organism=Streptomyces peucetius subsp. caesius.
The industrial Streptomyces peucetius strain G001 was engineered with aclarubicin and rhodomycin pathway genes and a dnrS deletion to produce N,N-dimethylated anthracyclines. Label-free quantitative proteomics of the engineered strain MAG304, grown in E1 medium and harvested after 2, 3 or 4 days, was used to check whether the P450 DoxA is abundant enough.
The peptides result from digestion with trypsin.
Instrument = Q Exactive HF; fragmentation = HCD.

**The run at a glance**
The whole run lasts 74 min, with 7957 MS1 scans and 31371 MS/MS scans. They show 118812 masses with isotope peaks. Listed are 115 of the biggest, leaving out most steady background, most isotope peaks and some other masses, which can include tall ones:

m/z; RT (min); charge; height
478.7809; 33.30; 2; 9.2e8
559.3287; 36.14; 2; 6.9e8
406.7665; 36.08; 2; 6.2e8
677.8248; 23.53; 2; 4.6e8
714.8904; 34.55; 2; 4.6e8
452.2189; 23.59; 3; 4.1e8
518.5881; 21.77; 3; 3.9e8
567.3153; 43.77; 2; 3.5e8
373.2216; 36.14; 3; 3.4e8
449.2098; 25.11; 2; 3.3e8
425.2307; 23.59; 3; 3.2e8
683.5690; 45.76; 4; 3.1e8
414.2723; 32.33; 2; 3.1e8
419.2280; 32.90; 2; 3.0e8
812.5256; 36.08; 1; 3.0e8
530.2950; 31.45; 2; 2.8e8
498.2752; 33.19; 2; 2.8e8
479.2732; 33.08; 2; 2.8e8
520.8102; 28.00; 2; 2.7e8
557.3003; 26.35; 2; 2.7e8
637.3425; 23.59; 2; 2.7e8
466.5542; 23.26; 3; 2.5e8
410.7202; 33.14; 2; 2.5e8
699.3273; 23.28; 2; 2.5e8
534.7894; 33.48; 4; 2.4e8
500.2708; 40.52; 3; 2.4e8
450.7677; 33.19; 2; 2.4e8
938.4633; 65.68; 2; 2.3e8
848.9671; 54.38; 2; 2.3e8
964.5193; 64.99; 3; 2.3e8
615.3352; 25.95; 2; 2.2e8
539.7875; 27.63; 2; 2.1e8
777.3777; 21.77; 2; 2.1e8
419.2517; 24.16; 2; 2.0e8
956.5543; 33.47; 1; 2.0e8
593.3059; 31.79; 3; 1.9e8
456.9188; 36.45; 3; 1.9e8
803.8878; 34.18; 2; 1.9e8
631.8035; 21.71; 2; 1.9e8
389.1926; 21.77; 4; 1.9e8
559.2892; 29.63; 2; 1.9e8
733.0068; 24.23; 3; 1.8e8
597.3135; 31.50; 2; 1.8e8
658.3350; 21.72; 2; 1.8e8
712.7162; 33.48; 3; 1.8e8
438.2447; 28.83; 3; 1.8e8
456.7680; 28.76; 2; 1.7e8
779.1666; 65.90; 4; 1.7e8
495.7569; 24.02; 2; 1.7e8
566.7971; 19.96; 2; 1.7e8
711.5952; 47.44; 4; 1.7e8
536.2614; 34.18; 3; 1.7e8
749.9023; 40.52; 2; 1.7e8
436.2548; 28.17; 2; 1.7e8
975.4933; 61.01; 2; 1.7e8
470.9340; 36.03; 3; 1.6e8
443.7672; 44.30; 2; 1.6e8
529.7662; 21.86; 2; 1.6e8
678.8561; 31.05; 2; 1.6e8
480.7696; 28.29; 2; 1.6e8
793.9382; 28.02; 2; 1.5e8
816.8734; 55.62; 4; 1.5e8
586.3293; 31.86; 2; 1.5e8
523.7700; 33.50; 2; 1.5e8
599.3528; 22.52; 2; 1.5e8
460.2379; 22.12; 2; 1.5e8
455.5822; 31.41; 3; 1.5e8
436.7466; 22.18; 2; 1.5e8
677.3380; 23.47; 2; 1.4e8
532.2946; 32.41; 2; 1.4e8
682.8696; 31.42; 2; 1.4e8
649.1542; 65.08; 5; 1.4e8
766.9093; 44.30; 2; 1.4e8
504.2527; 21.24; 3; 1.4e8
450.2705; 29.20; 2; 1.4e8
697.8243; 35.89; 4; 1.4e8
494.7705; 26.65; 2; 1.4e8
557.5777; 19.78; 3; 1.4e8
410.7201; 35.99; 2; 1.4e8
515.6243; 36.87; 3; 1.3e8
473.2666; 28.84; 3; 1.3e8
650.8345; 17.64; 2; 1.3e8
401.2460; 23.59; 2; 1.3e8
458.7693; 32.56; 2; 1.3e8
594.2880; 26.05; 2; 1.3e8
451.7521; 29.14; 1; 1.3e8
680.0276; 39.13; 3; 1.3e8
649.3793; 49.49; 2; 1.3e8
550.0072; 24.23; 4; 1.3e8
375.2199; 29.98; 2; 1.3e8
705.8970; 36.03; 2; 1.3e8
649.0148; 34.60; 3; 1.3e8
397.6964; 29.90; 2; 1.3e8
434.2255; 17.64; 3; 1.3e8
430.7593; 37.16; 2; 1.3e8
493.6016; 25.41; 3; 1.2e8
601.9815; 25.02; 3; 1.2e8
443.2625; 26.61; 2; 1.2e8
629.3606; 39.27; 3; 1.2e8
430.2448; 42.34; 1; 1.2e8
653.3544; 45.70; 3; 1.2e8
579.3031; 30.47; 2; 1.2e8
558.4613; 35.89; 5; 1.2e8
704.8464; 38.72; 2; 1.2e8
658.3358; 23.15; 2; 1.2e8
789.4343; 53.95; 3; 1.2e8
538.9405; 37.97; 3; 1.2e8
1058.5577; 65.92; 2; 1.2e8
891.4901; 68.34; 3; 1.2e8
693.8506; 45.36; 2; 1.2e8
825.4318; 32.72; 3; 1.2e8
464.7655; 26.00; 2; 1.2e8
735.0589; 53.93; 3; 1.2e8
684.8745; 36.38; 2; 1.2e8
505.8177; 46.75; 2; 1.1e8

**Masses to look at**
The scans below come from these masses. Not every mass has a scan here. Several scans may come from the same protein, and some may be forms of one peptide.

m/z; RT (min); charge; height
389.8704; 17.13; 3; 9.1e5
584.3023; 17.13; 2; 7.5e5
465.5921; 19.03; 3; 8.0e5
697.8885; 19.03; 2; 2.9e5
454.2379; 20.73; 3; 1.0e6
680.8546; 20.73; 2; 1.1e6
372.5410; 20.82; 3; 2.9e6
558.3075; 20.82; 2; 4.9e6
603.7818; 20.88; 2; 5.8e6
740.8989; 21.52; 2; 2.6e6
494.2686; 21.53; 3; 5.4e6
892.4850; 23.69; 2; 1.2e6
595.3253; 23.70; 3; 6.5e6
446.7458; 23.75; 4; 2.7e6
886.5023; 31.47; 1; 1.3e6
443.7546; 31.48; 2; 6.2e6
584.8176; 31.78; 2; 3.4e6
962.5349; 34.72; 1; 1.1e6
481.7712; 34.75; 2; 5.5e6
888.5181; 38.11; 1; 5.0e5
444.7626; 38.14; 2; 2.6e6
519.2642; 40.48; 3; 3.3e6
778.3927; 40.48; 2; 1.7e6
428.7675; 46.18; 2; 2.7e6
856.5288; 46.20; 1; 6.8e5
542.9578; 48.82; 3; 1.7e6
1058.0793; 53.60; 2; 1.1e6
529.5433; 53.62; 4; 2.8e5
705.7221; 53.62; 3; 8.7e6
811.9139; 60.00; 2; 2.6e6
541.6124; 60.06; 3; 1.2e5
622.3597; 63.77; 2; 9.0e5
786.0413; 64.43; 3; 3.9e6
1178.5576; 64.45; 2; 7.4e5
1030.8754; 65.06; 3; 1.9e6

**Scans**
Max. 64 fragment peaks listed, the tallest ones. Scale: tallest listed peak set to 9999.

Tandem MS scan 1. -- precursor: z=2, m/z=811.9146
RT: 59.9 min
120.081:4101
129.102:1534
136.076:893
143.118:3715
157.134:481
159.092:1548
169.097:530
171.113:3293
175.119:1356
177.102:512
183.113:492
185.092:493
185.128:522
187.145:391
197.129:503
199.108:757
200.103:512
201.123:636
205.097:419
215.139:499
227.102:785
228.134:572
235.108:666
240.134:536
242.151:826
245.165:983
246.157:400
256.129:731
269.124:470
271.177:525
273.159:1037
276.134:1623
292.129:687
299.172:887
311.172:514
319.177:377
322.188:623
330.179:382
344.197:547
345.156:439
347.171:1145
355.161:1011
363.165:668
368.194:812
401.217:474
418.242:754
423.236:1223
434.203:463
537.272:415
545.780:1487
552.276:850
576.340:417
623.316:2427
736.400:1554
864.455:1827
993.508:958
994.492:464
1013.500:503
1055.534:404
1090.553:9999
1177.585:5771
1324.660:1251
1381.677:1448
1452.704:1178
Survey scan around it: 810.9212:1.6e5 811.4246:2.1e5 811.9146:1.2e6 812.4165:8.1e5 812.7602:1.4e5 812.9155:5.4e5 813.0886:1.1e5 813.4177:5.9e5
Matched peaks:
1090.553  y9
1177.585  y10
120.081  imm. F
143.118  a2
171.113  b2
623.316  y5
864.455  y7
276.134  internal-AGF
736.400  y6
545.780  y9(2+)
1381.677  y12
175.119  y1
1324.660  y11
423.236  y3
1452.704  y13
355.161  internal-PEQ
993.508  y8
299.172  b4
552.276  y4
242.151  b3
227.102  internal-PE
199.108  internal-PE-28
292.129  internal-GFS
363.165  internal-AGFS
235.108  internal-FS
322.188  y2
228.134  internal-VAG
271.177  a4
185.128  internal-IA
177.102  internal-GF-28
185.092  internal-SP
157.134  internal-IA-28
205.097  internal-GF
537.272  y9-17(2+)
Match: AVAGFSPEQIAETFR
Chance of being right: 0.99
Also possible: nothing close

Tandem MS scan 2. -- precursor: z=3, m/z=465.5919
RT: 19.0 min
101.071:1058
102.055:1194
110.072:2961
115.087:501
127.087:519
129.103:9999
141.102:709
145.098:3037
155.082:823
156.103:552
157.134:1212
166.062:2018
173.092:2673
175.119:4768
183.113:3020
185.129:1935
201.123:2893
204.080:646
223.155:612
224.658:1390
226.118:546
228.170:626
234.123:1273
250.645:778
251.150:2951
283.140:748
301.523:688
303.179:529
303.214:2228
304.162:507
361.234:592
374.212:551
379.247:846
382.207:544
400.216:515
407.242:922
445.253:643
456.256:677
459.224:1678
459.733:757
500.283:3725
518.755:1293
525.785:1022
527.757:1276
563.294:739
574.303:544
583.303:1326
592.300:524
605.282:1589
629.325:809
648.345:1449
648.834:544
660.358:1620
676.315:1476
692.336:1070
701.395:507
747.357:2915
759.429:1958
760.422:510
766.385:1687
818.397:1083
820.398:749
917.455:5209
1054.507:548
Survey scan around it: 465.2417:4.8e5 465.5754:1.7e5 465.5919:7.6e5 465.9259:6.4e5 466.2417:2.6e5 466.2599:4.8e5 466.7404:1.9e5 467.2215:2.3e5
Matched peaks:
917.455  y7
175.119  y1
110.072  imm. H
303.214  y2
459.224  y7(2+)
648.345  y10(2+)
518.755  y8-18(2+)
527.757  y8(2+)
102.055  imm. E
692.336  y5
101.071  imm. Q
379.247  internal-KIH
820.398  y6
563.294  y4
228.170  b2
1054.507  y8
Match: VKIHPQEMEKR
Chance of being right: 0.99
Also possible: nothing close
From: Valine--tRNA ligase (valS, A0ABY6I816)

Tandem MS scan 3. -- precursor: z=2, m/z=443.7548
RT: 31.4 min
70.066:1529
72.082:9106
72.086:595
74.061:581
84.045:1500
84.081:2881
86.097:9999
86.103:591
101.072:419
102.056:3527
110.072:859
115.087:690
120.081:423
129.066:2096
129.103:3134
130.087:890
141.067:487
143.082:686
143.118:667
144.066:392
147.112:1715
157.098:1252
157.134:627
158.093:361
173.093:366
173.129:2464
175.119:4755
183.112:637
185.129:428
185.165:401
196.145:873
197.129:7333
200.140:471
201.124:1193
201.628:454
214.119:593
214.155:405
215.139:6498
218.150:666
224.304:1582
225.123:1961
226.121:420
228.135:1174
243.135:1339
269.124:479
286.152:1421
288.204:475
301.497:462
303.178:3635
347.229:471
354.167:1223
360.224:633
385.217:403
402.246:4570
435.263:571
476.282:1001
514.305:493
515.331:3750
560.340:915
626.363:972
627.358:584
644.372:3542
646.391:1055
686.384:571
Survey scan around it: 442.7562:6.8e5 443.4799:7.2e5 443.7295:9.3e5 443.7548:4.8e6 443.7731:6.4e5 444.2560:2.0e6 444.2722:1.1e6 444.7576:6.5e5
Matched peaks:
86.097  imm. L/I
72.082  imm. V
215.139  a2
175.119  y1
402.246  y3
515.331  y4
303.178  y2
644.372  y5
102.056  a1
225.123  b2-18
84.045  imm. E-18
286.152  y2-17
243.135  b2
354.167  b3-18
228.135  internal-VQ
626.363  y5-18
200.140  internal-VQ-28
101.072  imm. Q
385.217  y3-17
158.093  y1-17
Match: EIELVQR
Chance of being right: 0.99
Also possible: nothing close
From: Valine--tRNA ligase (valS, A0ABY6I816)

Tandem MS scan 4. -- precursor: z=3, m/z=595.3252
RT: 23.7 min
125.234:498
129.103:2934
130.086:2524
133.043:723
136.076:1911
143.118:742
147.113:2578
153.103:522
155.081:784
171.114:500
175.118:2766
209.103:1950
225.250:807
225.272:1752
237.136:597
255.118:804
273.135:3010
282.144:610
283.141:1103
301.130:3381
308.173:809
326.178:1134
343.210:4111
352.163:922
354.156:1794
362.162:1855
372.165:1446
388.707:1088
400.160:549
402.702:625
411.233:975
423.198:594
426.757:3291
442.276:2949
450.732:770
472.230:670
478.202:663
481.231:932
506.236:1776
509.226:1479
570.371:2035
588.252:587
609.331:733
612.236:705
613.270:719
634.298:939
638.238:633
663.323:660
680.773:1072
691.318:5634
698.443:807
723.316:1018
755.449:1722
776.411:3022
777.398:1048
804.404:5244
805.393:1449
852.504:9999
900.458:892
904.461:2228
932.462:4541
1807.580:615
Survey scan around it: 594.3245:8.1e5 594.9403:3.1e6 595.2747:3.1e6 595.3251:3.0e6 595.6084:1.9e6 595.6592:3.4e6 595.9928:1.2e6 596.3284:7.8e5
Matched peaks:
852.504  y8
691.318  b6
804.404  b7
932.462  b8
343.210  y3
426.757  y8(2+)
776.411  a7
442.276  y4
175.118  y1
904.461  a8
570.371  y5
506.236  b4
755.449  y7
326.178  y3-17
283.141  internal-QPG
411.233  internal-PGQK
634.298  b5
698.443  y6
155.081  internal-PG
143.118  internal-GL-28
663.323  b12-17(2+)
402.702  b7(2+)
171.114  internal-GL
Match: FRSDQGLQPGQKVPAR
Chance of being right: 0.99
Also possible: nothing close
From: Valine--tRNA ligase (valS, A0ABY6I816)

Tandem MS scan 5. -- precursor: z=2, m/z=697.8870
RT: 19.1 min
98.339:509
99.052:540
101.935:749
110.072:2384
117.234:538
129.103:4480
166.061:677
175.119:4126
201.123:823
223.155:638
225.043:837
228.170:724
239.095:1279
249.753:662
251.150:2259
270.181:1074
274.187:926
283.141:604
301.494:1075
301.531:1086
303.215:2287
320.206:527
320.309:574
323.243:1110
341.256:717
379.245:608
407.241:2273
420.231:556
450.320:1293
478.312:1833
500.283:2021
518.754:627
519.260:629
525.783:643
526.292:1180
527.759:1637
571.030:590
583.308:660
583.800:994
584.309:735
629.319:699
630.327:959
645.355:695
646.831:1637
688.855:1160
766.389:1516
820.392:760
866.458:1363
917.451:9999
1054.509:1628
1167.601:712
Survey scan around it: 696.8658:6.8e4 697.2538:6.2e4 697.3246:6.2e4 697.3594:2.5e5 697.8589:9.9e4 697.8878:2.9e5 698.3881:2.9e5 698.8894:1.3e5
The same neutral mass as scan 2, in a different charge state and at about the same time. Shared peaks include scan 2's b2, y1, y2, y6, y7, y8 and y8(2+).
Matched peaks:
917.451  y7
175.119  y1
110.072  imm. H
303.215  y2
251.150  internal-IH
478.312  b4
527.759  y8(2+)
1054.509  y8
450.320  a4
323.243  b3-18
820.392  y6
584.309  y9(2+)
228.170  b2
341.256  b3
1167.601  y9
223.155  internal-IH-28
519.260  y8-18(2+) 13C
518.754  y8-18(2+)
379.245  internal-KIH
Match: VKIHPQEMEKR
Chance of being right: 0.99
Also possible: nothing close
From: Valine--tRNA ligase (valS, A0ABY6I816)

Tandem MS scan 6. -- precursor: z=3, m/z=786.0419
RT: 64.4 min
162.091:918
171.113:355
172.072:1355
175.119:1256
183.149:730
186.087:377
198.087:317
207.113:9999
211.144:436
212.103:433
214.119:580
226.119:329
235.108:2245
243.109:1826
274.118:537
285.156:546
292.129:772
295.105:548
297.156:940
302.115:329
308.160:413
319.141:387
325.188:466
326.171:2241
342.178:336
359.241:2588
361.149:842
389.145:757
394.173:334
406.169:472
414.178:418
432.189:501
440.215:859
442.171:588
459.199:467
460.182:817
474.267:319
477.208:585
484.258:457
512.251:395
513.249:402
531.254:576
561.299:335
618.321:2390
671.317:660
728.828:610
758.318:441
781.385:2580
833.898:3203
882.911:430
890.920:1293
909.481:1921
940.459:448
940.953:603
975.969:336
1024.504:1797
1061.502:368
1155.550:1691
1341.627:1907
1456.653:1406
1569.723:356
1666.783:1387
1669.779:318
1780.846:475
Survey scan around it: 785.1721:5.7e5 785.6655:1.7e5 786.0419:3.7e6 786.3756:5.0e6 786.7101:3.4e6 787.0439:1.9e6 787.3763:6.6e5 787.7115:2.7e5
Matched peaks:
207.113  a2
833.898  y14(2+)
359.241  y3
781.385  y7
618.321  y6
235.108  b2
326.171  internal-PLD
909.481  y8
1341.627  y11
243.109  internal-GNA
1024.504  y9
1155.550  y10
1456.653  y12
1666.783  y14
172.072  internal-GN
890.920  y15(2+)
175.119  y1
440.215  internal-NPLD
460.182  b5-17
292.129  b3
389.145  b4-17
183.149  internal-PL-28
671.317  y11(2+)
728.828  y12(2+)
940.953  y16(2+) 13C
477.208  b5
214.119  internal-VN
285.156  internal-NAV
274.118  b3-18
1780.846  y15
406.169  b4
459.199  b5-18
325.188  internal-NPL
940.459  y16(2+)
758.318  internal-PLDWMD
211.144  internal-PL
212.103  internal-NP
512.251  internal-PLDW
319.141  internal-FGN
186.087  internal-NA
1061.502  y19(2+)
1569.723  y13
171.113  internal-AV
342.178  internal-GNAV
975.969  y17(2+)
561.299  y5
302.115  internal-DW
474.267  y4
Match: SFGNAVNPLDWMDKYGSDALR
Chance of being right: 0.99
Also possible: nothing close
From: Valine--tRNA ligase (valS, A0ABY6I816)

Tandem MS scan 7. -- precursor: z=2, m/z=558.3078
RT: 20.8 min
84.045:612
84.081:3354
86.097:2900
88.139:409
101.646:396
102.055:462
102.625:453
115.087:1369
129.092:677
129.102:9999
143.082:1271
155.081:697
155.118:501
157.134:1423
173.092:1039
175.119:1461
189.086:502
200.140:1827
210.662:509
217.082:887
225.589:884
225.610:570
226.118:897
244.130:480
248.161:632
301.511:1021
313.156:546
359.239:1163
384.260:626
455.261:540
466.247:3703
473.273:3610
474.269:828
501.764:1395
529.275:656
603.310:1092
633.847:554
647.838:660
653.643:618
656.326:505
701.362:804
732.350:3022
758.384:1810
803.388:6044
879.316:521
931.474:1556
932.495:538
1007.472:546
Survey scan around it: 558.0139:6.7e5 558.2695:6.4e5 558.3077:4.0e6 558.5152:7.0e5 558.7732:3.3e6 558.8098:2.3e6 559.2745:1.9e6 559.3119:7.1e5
Matched peaks:
803.388  y7
466.247  y8(2+)
84.081  imm. K-17
732.350  y6
86.097  imm. L/I
931.474  y8
175.119  y1
157.134  a2
501.764  y9(2+)
359.239  y3
603.310  y5
474.269  y4
384.260  b4
84.045  imm. E-18
102.055  imm. E
Match: LAKAEEDIAR
Chance of being right: 0.99
Also possible: nothing close
From: Valine--tRNA ligase (valS, A0ABY6I816)

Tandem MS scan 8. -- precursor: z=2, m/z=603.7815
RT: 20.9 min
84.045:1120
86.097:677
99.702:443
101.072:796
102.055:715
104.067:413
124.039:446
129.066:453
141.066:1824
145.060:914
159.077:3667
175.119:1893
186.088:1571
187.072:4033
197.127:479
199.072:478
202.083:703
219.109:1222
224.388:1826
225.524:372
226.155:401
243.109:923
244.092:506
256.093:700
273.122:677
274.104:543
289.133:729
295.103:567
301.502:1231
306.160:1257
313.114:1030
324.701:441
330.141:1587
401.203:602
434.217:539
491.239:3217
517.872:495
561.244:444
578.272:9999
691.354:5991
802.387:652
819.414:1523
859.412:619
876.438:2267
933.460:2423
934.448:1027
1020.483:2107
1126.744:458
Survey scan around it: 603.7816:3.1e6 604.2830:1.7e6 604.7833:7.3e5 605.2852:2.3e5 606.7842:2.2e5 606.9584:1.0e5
Matched peaks:
578.272  y5
691.354  y6
187.072  b2
159.077  a2
491.239  y4
933.460  y9
876.438  y8
1020.483  y10
175.119  y1
330.141  internal-SGGQ
186.088  internal-GQ
819.414  y7
306.160  y2
84.045  imm. E-18
313.114  b4-18
243.109  internal-GGQ
145.060  internal-SG
101.072  imm. Q
289.133  y2-17
102.055  imm. E
202.083  internal-SGG
256.093  b3-18
86.097  imm. L/I
273.122  internal-SGQ
802.387  y7-17
859.412  y8-17
401.203  y7-18(2+)
274.104  b3
434.217  y3
561.244  y5-17
Match: GESGGQISGQMR
Chance of being right: 0.99
Also possible: nothing close
From: Valine--tRNA ligase (valS, A0ABY6I816)

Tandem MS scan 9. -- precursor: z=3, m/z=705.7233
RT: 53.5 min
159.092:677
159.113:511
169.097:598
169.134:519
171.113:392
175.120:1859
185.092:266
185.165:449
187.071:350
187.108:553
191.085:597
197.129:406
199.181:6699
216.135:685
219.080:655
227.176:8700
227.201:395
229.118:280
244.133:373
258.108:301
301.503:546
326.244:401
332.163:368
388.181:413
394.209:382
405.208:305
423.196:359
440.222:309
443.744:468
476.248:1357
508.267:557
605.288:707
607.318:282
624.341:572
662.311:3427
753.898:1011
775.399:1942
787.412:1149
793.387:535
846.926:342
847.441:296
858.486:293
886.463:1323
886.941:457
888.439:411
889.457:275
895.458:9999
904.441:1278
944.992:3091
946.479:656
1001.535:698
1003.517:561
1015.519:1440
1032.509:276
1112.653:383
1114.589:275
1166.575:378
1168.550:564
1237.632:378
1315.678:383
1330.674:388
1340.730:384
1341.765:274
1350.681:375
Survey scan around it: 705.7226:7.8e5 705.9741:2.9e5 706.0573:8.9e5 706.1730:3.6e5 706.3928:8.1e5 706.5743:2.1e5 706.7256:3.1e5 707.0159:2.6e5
Matched peaks:
895.458  y16(2+)
227.176  b2
199.181  a2
662.311  y6
944.992  y17(2+)
775.399  y7
175.120  y1
476.248  y4
886.463  y16-18(2+)
904.441  y8
753.898  y13(2+)
605.288  y5
1001.535  y18(2+)
169.097  internal-PA
1003.517  y9
169.134  internal-VP-28
886.941  y16-17(2+)
388.181  y3-17
197.129  internal-VP
326.244  b3
171.113  internal-IG
1112.653  b10
1166.575  y10
1350.681  y12
187.071  internal-AD
846.926  y15(2+)
405.208  y3
258.108  internal-GEA
229.118  internal-VE
Match: ILVPADRLAYVEIGEATER
Chance of being right: 0.99
Also possible: nothing close

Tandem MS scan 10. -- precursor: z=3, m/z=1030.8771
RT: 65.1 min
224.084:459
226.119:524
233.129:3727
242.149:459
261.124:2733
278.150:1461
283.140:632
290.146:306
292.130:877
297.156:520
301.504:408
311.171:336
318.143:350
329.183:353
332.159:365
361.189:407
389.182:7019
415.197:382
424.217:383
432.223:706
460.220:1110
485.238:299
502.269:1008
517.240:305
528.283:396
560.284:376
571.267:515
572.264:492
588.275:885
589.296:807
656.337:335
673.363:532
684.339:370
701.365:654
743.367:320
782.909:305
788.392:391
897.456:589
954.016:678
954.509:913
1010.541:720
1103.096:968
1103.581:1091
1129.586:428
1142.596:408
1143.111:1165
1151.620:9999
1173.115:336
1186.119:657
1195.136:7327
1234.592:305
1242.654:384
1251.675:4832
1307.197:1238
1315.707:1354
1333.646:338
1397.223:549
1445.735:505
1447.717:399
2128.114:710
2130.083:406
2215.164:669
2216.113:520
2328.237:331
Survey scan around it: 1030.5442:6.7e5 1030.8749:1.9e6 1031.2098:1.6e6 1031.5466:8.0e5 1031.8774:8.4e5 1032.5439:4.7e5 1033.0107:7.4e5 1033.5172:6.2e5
Matched peaks:
1151.620  y21(2+)
1195.136  y22(2+)
389.182  internal-PYQ
1251.675  y23(2+)
233.129  internal-PY-28
261.124  internal-PY
1315.707  y24(2+)
1307.197  y24-17(2+)
1143.111  y21-17(2+)
460.220  b5
502.269  internal-PYQL
1103.096  y20(2+)
954.509  y17(2+) 13C
588.275  b6
292.130  internal-YQ
589.296  internal-PYQLS
1010.541  y18(2+)
432.223  a5
954.016  y17(2+)
1186.119  y22-18(2+)
701.365  b7
283.140  internal-PGQ
897.456  y16(2+)
1397.223  y25(2+)
673.363  y5
226.119  internal-GAP
297.156  b4
1445.735  y26(2+)
242.149  internal-QL
1142.596  y21-18(2+)
788.392  b8
1242.654  y23-18(2+)
560.284  a6
684.339  b7-17
332.159  internal-APY
329.183  internal-QLS
1333.646  y12-17
311.171  internal-QLS-18
656.337  y5-17
290.146  y2
1234.592  y11-17
782.909  y14(2+)
Match: AGAPYQLSPGQLLTQTLVTSGTMTNRIDR picked at isotope +1
Chance of being right: 0.90
Also possible: nothing close
From: MarR family transcriptional regulator (OGH68_14505, A0ABY6I9B6)

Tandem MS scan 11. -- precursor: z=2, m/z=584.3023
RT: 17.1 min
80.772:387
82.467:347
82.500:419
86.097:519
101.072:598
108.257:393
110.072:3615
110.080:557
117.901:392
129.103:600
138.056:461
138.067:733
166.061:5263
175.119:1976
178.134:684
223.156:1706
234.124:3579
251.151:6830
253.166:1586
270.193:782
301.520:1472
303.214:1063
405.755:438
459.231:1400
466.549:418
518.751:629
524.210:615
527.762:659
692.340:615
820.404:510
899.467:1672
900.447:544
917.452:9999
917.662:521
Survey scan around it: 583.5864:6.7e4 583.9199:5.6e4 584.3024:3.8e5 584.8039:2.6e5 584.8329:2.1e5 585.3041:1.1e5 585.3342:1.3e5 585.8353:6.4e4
Relative to scan 2, the neutral mass is about 227.16 Da lighter. Shared peaks include scan 2's y1, y2, y5, y6, y7, y7(2+) and y8(2+).
Matched peaks:
917.452  y7
251.151  b2
110.072  imm. H
175.119  y1
223.156  a2
459.231  y7(2+)
303.214  y2
527.762  y8(2+)
518.751  y8-18(2+)
692.340  y5
101.072  imm. Q
86.097  imm. L/I
820.404  y6
Match: IHPQEMEKR
Chance of being right: 0.99
Also possible: nothing close
From: Valine--tRNA ligase (valS, A0ABY6I816)

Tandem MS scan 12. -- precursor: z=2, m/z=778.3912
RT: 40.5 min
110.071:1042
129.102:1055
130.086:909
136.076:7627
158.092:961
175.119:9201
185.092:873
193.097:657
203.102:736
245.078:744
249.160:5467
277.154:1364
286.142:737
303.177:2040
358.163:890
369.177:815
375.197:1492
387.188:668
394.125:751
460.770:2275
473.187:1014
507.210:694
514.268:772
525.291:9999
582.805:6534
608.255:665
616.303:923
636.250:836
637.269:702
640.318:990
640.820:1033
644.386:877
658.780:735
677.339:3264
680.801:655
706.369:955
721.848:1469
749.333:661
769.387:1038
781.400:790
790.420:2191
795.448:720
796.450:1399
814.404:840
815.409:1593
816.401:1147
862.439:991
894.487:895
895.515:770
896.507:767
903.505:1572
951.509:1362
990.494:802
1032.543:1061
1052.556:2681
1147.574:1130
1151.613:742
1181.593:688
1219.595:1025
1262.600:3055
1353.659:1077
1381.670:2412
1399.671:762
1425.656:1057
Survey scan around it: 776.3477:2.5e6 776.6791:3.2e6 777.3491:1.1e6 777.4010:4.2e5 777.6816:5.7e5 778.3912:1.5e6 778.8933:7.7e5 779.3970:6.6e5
Matched peaks:
525.291  y8(2+)
175.119  y1
136.076  imm. Y
582.805  y9(2+)
249.160  a2
677.339  y5-17
1262.600  y10-17
1381.670  b11
460.770  y7(2+)
790.420  y6-17
903.505  y7-17
375.197  y3
721.848  y11(2+)
277.154  b2
1147.574  y9-17
1032.543  y8-17
1425.656  y11-17
769.387  parent-18(2+)
640.820  y10(2+) 13C
473.187  internal-DDEL
640.318  y10(2+)
158.092  y1-17
358.163  internal-DEL
636.250  b5
514.268  y4-17
394.125  internal-YDD
245.078  internal-DE
507.210  b4
1181.593  b9
608.255  a5
749.333  b6
Match: LYDDELIYRAER
Chance of being right: 0.99
Also possible: nothing close
From: Valine--tRNA ligase (valS, A0ABY6I816)

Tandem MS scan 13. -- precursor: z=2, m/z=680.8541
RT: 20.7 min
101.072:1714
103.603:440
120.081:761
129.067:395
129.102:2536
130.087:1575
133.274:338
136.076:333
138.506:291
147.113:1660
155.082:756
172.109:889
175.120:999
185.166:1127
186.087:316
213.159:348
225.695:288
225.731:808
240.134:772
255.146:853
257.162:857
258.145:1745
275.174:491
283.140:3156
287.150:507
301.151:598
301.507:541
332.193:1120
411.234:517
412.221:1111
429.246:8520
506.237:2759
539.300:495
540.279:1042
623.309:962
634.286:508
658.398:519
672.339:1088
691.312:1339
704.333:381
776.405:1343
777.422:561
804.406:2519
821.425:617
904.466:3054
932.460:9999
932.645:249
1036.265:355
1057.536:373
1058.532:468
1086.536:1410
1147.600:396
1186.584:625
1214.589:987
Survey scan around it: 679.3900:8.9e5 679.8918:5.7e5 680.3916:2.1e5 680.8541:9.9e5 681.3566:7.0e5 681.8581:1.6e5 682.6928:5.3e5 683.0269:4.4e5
Against scan 4, the neutral mass is about 423.26 Da lighter. The peaks in common include that scan's b4, b5, b6, b7 and b8. Shifted by that mass: scan 4's y5 to 147.113 (y1 here), y7 to 332.193 (y3 here), y8 to 429.246 (y4 here).
Matched peaks:
932.460  b8
429.246  y4
283.140  internal-QPG
904.466  a8
506.237  b4
129.102  y1-18
804.406  b7
258.145  y2-17
101.072  imm. Q
147.113  y1
130.087  y1-17
1086.536  b10
776.405  a7
691.312  b6
332.193  y3
412.221  y4-17
672.339  parent-17(2+)
540.279  y5-17
1214.589  b11
257.162  y2-18
120.081  imm. F
155.082  internal-PG
411.234  y4-18
634.286  b5
287.150  b2-17
275.174  y2
1058.532  y10 13C
1057.536  y10
186.087  internal-QG
Match: FRSDQGLQPGQK
Chance of being right: 0.99
Also possible: nothing close
From: Valine--tRNA ligase (valS, A0ABY6I816)

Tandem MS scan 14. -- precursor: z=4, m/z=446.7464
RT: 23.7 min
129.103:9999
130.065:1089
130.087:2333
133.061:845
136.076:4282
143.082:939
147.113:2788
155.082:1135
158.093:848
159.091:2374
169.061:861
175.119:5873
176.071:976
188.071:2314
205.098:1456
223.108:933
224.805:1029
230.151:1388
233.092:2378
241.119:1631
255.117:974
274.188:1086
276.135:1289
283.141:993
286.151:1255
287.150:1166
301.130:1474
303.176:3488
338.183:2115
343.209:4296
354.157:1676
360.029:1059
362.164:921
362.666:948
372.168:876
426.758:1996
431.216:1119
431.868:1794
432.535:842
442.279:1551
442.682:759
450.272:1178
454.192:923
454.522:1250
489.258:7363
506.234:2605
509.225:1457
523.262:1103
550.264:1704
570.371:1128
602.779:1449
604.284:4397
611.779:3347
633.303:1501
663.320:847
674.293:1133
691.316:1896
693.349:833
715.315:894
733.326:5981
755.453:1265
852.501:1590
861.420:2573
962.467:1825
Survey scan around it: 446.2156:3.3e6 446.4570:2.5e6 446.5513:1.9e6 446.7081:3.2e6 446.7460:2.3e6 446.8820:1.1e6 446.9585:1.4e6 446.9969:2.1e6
The same neutral mass as scan 4, in a different charge state and at about the same time. Recurring here: scan 4's b6, y1, y3, y4, y5, y7, y8 and y8(2+).
Matched peaks:
175.119  y1
343.209  y3
506.234  b4
426.758  y8(2+)
691.316  b6
852.501  y8
442.279  y4
755.453  y7
287.150  b2-17
674.293  b6-17
570.371  y5
283.141  internal-QPG
158.093  y1-17
663.320  a6
Match: FRSDQGLQPGQKVPAR
Chance of being right: 0.99
Also possible: nothing close
From: Valine--tRNA ligase (valS, A0ABY6I816)

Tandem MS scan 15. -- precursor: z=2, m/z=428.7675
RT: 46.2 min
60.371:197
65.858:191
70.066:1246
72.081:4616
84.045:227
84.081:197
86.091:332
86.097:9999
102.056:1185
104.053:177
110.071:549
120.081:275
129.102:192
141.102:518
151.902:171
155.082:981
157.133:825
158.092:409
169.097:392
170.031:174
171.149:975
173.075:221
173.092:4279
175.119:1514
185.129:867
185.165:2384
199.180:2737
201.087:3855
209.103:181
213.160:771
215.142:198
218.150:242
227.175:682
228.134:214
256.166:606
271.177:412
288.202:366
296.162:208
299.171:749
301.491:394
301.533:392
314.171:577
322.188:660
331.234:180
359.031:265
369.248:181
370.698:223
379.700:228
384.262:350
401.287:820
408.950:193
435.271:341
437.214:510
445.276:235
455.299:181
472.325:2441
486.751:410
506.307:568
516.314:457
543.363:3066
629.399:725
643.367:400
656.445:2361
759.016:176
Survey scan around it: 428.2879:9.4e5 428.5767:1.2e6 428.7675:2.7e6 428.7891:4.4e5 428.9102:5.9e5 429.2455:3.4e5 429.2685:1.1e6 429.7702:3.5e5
Matched peaks:
86.097  imm. L/I
173.092  a2
201.087  b2
543.363  y5
472.325  y4
656.445  y6
175.119  y1
102.056  imm. E
185.129  internal-LA
157.133  internal-LA-28
401.287  y3
256.166  internal-LAA
314.171  b3
271.177  y2-17
158.092  y1-17
288.202  y2
384.262  y3-17
84.045  imm. E-18
296.162  b3-18
369.248  internal-LAAL
455.299  y4-17
Match: AELAALLR
Chance of being right: 0.95
Also possible: nothing close
From: MarR family transcriptional regulator (OGH68_14505, A0ABY6I9B6)
Likely interfering peptide: LLLANLAK (2+), giving y2 218.150, b2 227.175, y3 331.234, y4 445.276, y5 516.314, y6 629.399

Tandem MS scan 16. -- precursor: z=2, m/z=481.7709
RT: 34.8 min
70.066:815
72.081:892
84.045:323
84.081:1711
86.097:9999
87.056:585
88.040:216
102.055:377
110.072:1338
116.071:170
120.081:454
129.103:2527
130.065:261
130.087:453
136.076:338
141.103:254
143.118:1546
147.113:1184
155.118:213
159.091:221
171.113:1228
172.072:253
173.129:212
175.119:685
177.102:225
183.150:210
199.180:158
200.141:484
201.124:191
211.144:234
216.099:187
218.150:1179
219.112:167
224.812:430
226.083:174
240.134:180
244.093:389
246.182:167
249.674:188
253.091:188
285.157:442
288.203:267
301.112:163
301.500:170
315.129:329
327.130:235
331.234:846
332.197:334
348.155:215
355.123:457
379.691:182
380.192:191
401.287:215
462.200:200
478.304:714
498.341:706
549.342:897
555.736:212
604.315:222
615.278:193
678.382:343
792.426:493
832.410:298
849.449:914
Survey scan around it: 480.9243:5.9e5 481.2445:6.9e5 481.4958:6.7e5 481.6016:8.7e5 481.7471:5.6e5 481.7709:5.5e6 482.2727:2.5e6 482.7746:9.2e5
Matched peaks:
86.097  imm. L/I
129.103  y1-18
84.081  imm. K-17
143.118  a2
171.113  b2
147.113  y1
218.150  y2
849.449  y8
549.342  y5
331.234  y3
478.304  y4
87.056  imm. N
792.426  y7
200.141  y2-18
120.081  imm. F
130.087  y1-17
285.157  b3
244.093  internal-NE
102.055  imm. E
678.382  y6
332.197  internal-AFL
315.129  internal-NEA
84.045  imm. E-18
832.410  y8-17
172.072  internal-GN
348.155  internal-EAF
462.200  internal-NEAF
615.278  b6-17
201.124  y2-17
216.099  internal-NE-28
226.083  internal-NE-18
219.112  internal-AF
301.112  internal-GNE
Match: LGNEAFLAK
Chance of being right: 0.99
Also possible: nothing close
From: Valine--tRNA ligase (valS, A0ABY6I816)

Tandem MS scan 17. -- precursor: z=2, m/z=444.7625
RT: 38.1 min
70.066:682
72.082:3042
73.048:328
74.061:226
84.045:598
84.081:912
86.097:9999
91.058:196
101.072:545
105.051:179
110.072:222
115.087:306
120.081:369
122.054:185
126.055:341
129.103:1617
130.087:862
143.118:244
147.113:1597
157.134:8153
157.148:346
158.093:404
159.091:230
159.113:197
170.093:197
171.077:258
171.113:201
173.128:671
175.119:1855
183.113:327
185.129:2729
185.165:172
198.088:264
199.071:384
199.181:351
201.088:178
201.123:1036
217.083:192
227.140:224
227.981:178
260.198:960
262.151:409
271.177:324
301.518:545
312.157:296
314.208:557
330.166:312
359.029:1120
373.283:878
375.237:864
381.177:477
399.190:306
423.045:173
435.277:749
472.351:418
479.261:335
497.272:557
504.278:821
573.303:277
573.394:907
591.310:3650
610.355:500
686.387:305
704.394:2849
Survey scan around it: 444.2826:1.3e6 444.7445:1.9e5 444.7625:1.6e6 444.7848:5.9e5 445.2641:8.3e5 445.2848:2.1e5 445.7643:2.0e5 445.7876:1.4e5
Matched peaks:
86.097  imm. L/I
157.134  a2
591.310  y5
704.394  y6
185.129  b2
175.119  y1
201.123  internal-LS
375.237  y3
504.278  y4
173.128  internal-LS-28
84.045  imm. E-18
314.208  internal-ILS
262.151  y2
158.093  y1-17
199.071  internal-SE-18
183.113  internal-LS-18
330.166  internal-LSE
686.387  y6-18
312.157  internal-LSE-18
573.303  y5-18
217.083  internal-SE
Match: AILSELSR
Chance of being right: 0.95
Also possible: nothing close
From: MarR family transcriptional regulator (OGH68_14505, A0ABY6I9B6)

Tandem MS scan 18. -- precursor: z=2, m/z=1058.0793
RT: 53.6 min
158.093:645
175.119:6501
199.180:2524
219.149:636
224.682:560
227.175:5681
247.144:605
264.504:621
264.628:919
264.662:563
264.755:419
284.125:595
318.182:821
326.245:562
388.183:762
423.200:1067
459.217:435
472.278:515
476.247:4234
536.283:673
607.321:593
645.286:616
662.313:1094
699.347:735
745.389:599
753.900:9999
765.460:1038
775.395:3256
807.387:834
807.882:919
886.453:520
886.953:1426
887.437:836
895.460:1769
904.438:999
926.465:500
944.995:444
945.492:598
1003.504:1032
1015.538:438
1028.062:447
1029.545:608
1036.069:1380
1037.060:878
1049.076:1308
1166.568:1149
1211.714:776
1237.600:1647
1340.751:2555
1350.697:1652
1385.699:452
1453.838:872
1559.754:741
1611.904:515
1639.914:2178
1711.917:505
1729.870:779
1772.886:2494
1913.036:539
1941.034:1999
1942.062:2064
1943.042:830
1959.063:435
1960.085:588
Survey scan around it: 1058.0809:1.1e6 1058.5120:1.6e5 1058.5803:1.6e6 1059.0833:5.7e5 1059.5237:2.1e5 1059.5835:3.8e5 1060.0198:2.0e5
The same neutral mass as scan 9, in a different charge state and at about the same time. Shared peaks include that scan's y7, y8, y9, y10, y12, y13(2+), y16(2+) and y17(2+).
Matched peaks:
753.900  y13(2+)
175.119  y1
227.175  b2
476.247  y4
775.395  y7
1340.751  b12
199.180  a2
1772.886  y16-17
1639.914  b15
1941.034  b18
895.460  y16(2+)
1350.697  y12
1237.600  y11
886.953  y16-17(2+)
1049.076  parent-18(2+)
1166.568  y10
662.313  y6
765.460  b7
1003.504  y9
904.438  y8
1453.838  b13
1211.714  b11
388.183  y3-17
158.093  y1-17
645.286  y6-17
745.389  y13-17(2+)
945.492  y17(2+) 13C
284.125  internal-PAD
326.245  b3
1913.036  a18
886.453  y16-18(2+)
1611.904  a15
944.995  y17(2+)
459.217  y4-17
Match: ILVPADRLAYVEIGEATER
Chance of being right: 0.99
Also possible: nothing close

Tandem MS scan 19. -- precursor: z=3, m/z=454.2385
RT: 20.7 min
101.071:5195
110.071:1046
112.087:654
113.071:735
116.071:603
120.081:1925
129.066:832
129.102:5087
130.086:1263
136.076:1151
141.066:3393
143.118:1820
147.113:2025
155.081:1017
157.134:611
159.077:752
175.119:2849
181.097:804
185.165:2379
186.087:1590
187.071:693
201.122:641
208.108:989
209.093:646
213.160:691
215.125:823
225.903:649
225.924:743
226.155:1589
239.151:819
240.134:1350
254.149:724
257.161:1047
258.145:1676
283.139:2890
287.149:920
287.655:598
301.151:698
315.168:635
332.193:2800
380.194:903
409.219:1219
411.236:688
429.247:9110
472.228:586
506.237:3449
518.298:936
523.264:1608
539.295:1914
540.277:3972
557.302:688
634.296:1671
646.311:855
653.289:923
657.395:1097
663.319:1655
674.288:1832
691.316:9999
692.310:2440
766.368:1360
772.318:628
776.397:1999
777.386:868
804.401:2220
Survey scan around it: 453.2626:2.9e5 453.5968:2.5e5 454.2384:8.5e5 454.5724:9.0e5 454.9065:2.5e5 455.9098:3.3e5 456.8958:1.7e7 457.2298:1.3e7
Same neutral mass as scan 13, at another charge and at about the same time. Recurring here: scan 13's b4, b5, b6, b7, y1, y3 and y4.
Matched peaks:
691.316  b6
429.247  y4
101.071  imm. Q
129.102  y1-18
540.277  y5-17
506.237  b4
283.139  internal-QPG
332.193  y3
804.401  b7
147.113  y1
120.081  imm. F
674.288  b6-17
258.145  y2-17
634.296  b5
663.319  a6
186.087  internal-QG
130.086  y1-17
257.161  y2-18
155.081  internal-PG
287.149  b2-17
215.125  y4(2+)
411.236  y4-18
557.302  y5
112.087  imm. R-17
315.168  y3-17
Match: FRSDQGLQPGQK
Chance of being right: 0.99
Also possible: nothing close
From: Valine--tRNA ligase (valS, A0ABY6I816)

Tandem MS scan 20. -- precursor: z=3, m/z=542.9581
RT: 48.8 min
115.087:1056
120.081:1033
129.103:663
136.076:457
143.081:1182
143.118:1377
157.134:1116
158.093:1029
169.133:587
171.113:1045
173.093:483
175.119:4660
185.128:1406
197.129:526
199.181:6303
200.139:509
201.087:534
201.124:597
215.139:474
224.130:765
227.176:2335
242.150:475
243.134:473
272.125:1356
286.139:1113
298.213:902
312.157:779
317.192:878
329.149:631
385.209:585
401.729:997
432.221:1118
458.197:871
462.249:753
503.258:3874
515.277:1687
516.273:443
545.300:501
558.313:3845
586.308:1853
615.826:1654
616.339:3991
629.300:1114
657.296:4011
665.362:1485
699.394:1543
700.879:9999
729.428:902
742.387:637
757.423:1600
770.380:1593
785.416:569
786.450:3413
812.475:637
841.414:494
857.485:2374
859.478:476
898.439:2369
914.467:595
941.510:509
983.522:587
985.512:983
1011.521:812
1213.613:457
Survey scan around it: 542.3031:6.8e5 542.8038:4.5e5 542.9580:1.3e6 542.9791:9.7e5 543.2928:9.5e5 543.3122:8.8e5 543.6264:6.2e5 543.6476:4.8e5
Matched peaks:
175.119  y1
657.296  b6
616.339  y5
503.258  y4
786.450  y7
857.485  y8
898.439  b9
770.380  b7
432.221  y3
629.300  a6
158.093  y1-17
298.213  internal-LLA
729.428  y6
458.197  b4
1011.521  b10
742.387  a7
329.149  b6(2+)
983.522  a10
385.209  y7-17(2+)
841.414  b8
242.150  internal-LAG
Match: DRADQALAGLLAQER
Chance of being right: 0.99
Also possible: nothing close
From: MarR family transcriptional regulator (OGH68_14505, A0ABY6I9B6)
Likely interfering peptide: AAELLAGPWR (2+), giving b2 143.081, b3 272.125, y4 515.277, y5 586.308, y6 699.394, y7 812.475

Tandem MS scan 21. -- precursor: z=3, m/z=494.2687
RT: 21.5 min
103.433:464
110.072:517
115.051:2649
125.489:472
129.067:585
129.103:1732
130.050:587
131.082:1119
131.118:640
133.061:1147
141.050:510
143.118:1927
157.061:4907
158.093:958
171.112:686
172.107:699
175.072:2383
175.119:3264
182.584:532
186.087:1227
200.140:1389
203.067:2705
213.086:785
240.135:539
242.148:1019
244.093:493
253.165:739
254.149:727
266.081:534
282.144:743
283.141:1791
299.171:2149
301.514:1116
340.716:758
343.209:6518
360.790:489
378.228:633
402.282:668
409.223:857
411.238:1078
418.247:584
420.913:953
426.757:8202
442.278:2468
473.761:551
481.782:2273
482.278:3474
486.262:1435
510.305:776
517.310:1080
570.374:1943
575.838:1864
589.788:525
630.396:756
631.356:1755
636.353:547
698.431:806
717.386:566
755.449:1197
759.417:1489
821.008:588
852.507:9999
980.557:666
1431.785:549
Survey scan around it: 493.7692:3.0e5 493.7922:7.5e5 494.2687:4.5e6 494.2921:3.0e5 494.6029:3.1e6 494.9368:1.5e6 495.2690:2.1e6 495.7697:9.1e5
Against scan 4, the neutral mass is about 303.17 Da lighter. Shared peaks include that scan's y1, y3, y4, y5, y6, y7, y8 and y8(2+). Shifted by that mass: scan 4's b4 to 203.067 (b2 here).
Matched peaks:
852.507  y8
426.757  y8(2+)
343.209  y3
482.278  y9-17(2+)
175.119  y1
203.067  b2
442.278  y4
175.072  a2
299.171  internal-QGL
570.374  y5
143.118  internal-GL-28
575.838  y11(2+)
283.141  internal-QPG
631.356  y12-17(2+)
186.087  internal-QG
755.449  y7
411.238  internal-PGQK
242.148  internal-LQ
158.093  y1-17
698.431  y6
510.305  internal-PGQKV
172.107  y3(2+)
171.112  internal-GL
980.557  y9
378.228  y7(2+)
418.247  y8-17(2+)
244.093  internal-DQ
Match: SDQGLQPGQKVPAR
Chance of being right: 0.99
Also possible: nothing close
From: Valine--tRNA ligase (valS, A0ABY6I816)

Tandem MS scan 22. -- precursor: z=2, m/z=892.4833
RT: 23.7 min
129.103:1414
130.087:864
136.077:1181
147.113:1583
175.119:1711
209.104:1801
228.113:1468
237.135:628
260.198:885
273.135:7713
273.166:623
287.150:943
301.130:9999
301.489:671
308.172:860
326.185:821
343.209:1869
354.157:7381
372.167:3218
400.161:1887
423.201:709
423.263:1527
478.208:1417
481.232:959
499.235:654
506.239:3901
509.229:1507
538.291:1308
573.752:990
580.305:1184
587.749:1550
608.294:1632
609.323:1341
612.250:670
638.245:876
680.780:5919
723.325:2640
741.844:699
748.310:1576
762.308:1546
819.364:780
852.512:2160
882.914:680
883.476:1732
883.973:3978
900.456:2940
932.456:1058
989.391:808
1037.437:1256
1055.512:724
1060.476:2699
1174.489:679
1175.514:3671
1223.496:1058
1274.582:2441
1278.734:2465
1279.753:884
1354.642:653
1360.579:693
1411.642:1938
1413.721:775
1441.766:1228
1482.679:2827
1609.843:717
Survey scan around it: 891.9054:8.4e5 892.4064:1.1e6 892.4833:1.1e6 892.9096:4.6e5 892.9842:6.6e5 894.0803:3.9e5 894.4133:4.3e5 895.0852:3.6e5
The same neutral mass as scan 4, in a different charge state and at about the same time. The peaks in common include that scan's b4, b8, y1, y3 and y8.
Matched peaks:
883.973  parent-17(2+)
506.239  b4
1278.734  y12
852.512  y8
343.209  y3
883.476  parent-18(2+)
175.119  y1
1441.766  b13
932.456  b8
287.150  b2-17
326.185  y3-17
1609.843  b15
Match: FRSDQGLQPGQKVPAR
Chance of being right: 0.90
Also possible: nothing close
From: Valine--tRNA ligase (valS, A0ABY6I816)

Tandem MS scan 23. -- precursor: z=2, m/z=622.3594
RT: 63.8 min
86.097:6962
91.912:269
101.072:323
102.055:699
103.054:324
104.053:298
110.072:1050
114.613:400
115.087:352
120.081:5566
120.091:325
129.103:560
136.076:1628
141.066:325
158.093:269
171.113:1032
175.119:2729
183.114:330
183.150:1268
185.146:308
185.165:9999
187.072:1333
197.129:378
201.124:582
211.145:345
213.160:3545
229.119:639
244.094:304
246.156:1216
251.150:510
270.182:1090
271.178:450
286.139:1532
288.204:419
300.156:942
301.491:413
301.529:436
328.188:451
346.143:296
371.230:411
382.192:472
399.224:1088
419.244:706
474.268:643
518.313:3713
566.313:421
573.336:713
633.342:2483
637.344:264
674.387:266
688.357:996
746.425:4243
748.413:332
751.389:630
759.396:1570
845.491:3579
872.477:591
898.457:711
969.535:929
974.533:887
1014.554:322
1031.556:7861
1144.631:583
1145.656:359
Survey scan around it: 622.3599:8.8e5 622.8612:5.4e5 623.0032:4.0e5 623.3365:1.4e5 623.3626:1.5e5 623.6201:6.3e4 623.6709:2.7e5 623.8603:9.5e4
Matched peaks:
185.165  a2
1031.556  y9
86.097  imm. L/I
746.425  y6
518.313  y4
845.491  y7
213.160  b2
175.119  y1
633.342  y5
286.139  internal-GEV
187.072  internal-GE
270.182  b3
399.224  b4
171.113  internal-LG
300.156  internal-LGE
974.533  y8
419.244  y3
102.055  imm. E
229.119  internal-EV
1144.631  y10
201.124  internal-EV-28
328.188  internal-VLD
271.178  y2-17
288.204  y2
371.230  a4
104.053  imm. M
346.143  internal-DVM
158.093  y1-17
Match: VLGEVLDVMLR
Chance of being right: 0.99
Also possible: nothing close
From: Valine--tRNA ligase (valS, A0ABY6I816)
Likely interfering peptide: LHMALANFPLADVVEAR (3+), giving y2 246.156, b2 251.150, b3 382.192, y4 474.268, b5 566.313, y5 573.336, b7 751.389, y7 759.396, b8 898.457, y9 969.535

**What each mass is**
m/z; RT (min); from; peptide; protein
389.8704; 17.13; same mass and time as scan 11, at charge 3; IHPQEMEKR; valS
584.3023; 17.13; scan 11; IHPQEMEKR; valS
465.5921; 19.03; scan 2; VKIHPQEMEKR; valS
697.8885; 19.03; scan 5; VKIHPQEMEKR; valS
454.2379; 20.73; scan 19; FRSDQGLQPGQK; valS
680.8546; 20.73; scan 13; FRSDQGLQPGQK; valS
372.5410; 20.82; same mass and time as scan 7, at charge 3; LAKAEEDIAR; valS
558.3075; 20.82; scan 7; LAKAEEDIAR; valS
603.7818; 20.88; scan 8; GESGGQISGQMR; valS
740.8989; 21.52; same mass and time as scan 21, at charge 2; SDQGLQPGQKVPAR; valS
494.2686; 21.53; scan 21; SDQGLQPGQKVPAR; valS
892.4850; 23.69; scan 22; FRSDQGLQPGQKVPAR; valS
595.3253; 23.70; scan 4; FRSDQGLQPGQKVPAR; valS
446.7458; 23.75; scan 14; FRSDQGLQPGQKVPAR; valS
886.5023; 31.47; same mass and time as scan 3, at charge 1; EIELVQR; valS
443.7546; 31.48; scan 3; EIELVQR; valS
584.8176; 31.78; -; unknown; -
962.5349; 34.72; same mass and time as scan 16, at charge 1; LGNEAFLAK; valS
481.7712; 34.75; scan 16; LGNEAFLAK; valS
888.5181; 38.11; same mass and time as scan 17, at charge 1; AILSELSR; MarR family transcriptional regulator (A0ABY6I9B6)
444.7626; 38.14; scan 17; AILSELSR; MarR family transcriptional regulator (A0ABY6I9B6)
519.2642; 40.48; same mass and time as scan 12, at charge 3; LYDDELIYRAER; valS
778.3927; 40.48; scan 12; LYDDELIYRAER; valS
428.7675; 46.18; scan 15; AELAALLR; MarR family transcriptional regulator (A0ABY6I9B6)
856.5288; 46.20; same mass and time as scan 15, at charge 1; AELAALLR; MarR family transcriptional regulator (A0ABY6I9B6)
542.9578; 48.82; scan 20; DRADQALAGLLAQER; MarR family transcriptional regulator (A0ABY6I9B6)
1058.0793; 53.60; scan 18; ILVPADRLAYVEIGEATER; -
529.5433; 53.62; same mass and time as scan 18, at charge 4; ILVPADRLAYVEIGEATER; -
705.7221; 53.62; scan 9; ILVPADRLAYVEIGEATER; -
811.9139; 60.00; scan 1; AVAGFSPEQIAETFR; -
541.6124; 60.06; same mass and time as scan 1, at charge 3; AVAGFSPEQIAETFR; -
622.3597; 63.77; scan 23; VLGEVLDVMLR; valS
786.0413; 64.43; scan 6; SFGNAVNPLDWMDKYGSDALR; valS
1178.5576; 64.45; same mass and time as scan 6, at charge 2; SFGNAVNPLDWMDKYGSDALR; valS
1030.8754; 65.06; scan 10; AGAPYQLSPGQLLTQTLVTSGTMTNRIDR picked at isotope +1; MarR family transcriptional regulator (A0ABY6I9B6)

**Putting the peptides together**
- Scans 2, 3, 4, 5, 6, 7, 8, 11, 12, 13, 14, 16, 19, 21, 22 and 23: 12 peptides of Valine--tRNA ligase (valS, A0ABY6I816). These scans cover residues 132-143, 173-184, 389-399, 534-554, 675-685, 727-733, 741-756, 832-840 and 853-862 of its 873 residues.
- Scans 10, 15, 17 and 20: 4 peptides of MarR family transcriptional regulator (OGH68_14505, A0ABY6I9B6). These scans cover residues 64-92, 121-143 and 147-154 of its 165 residues.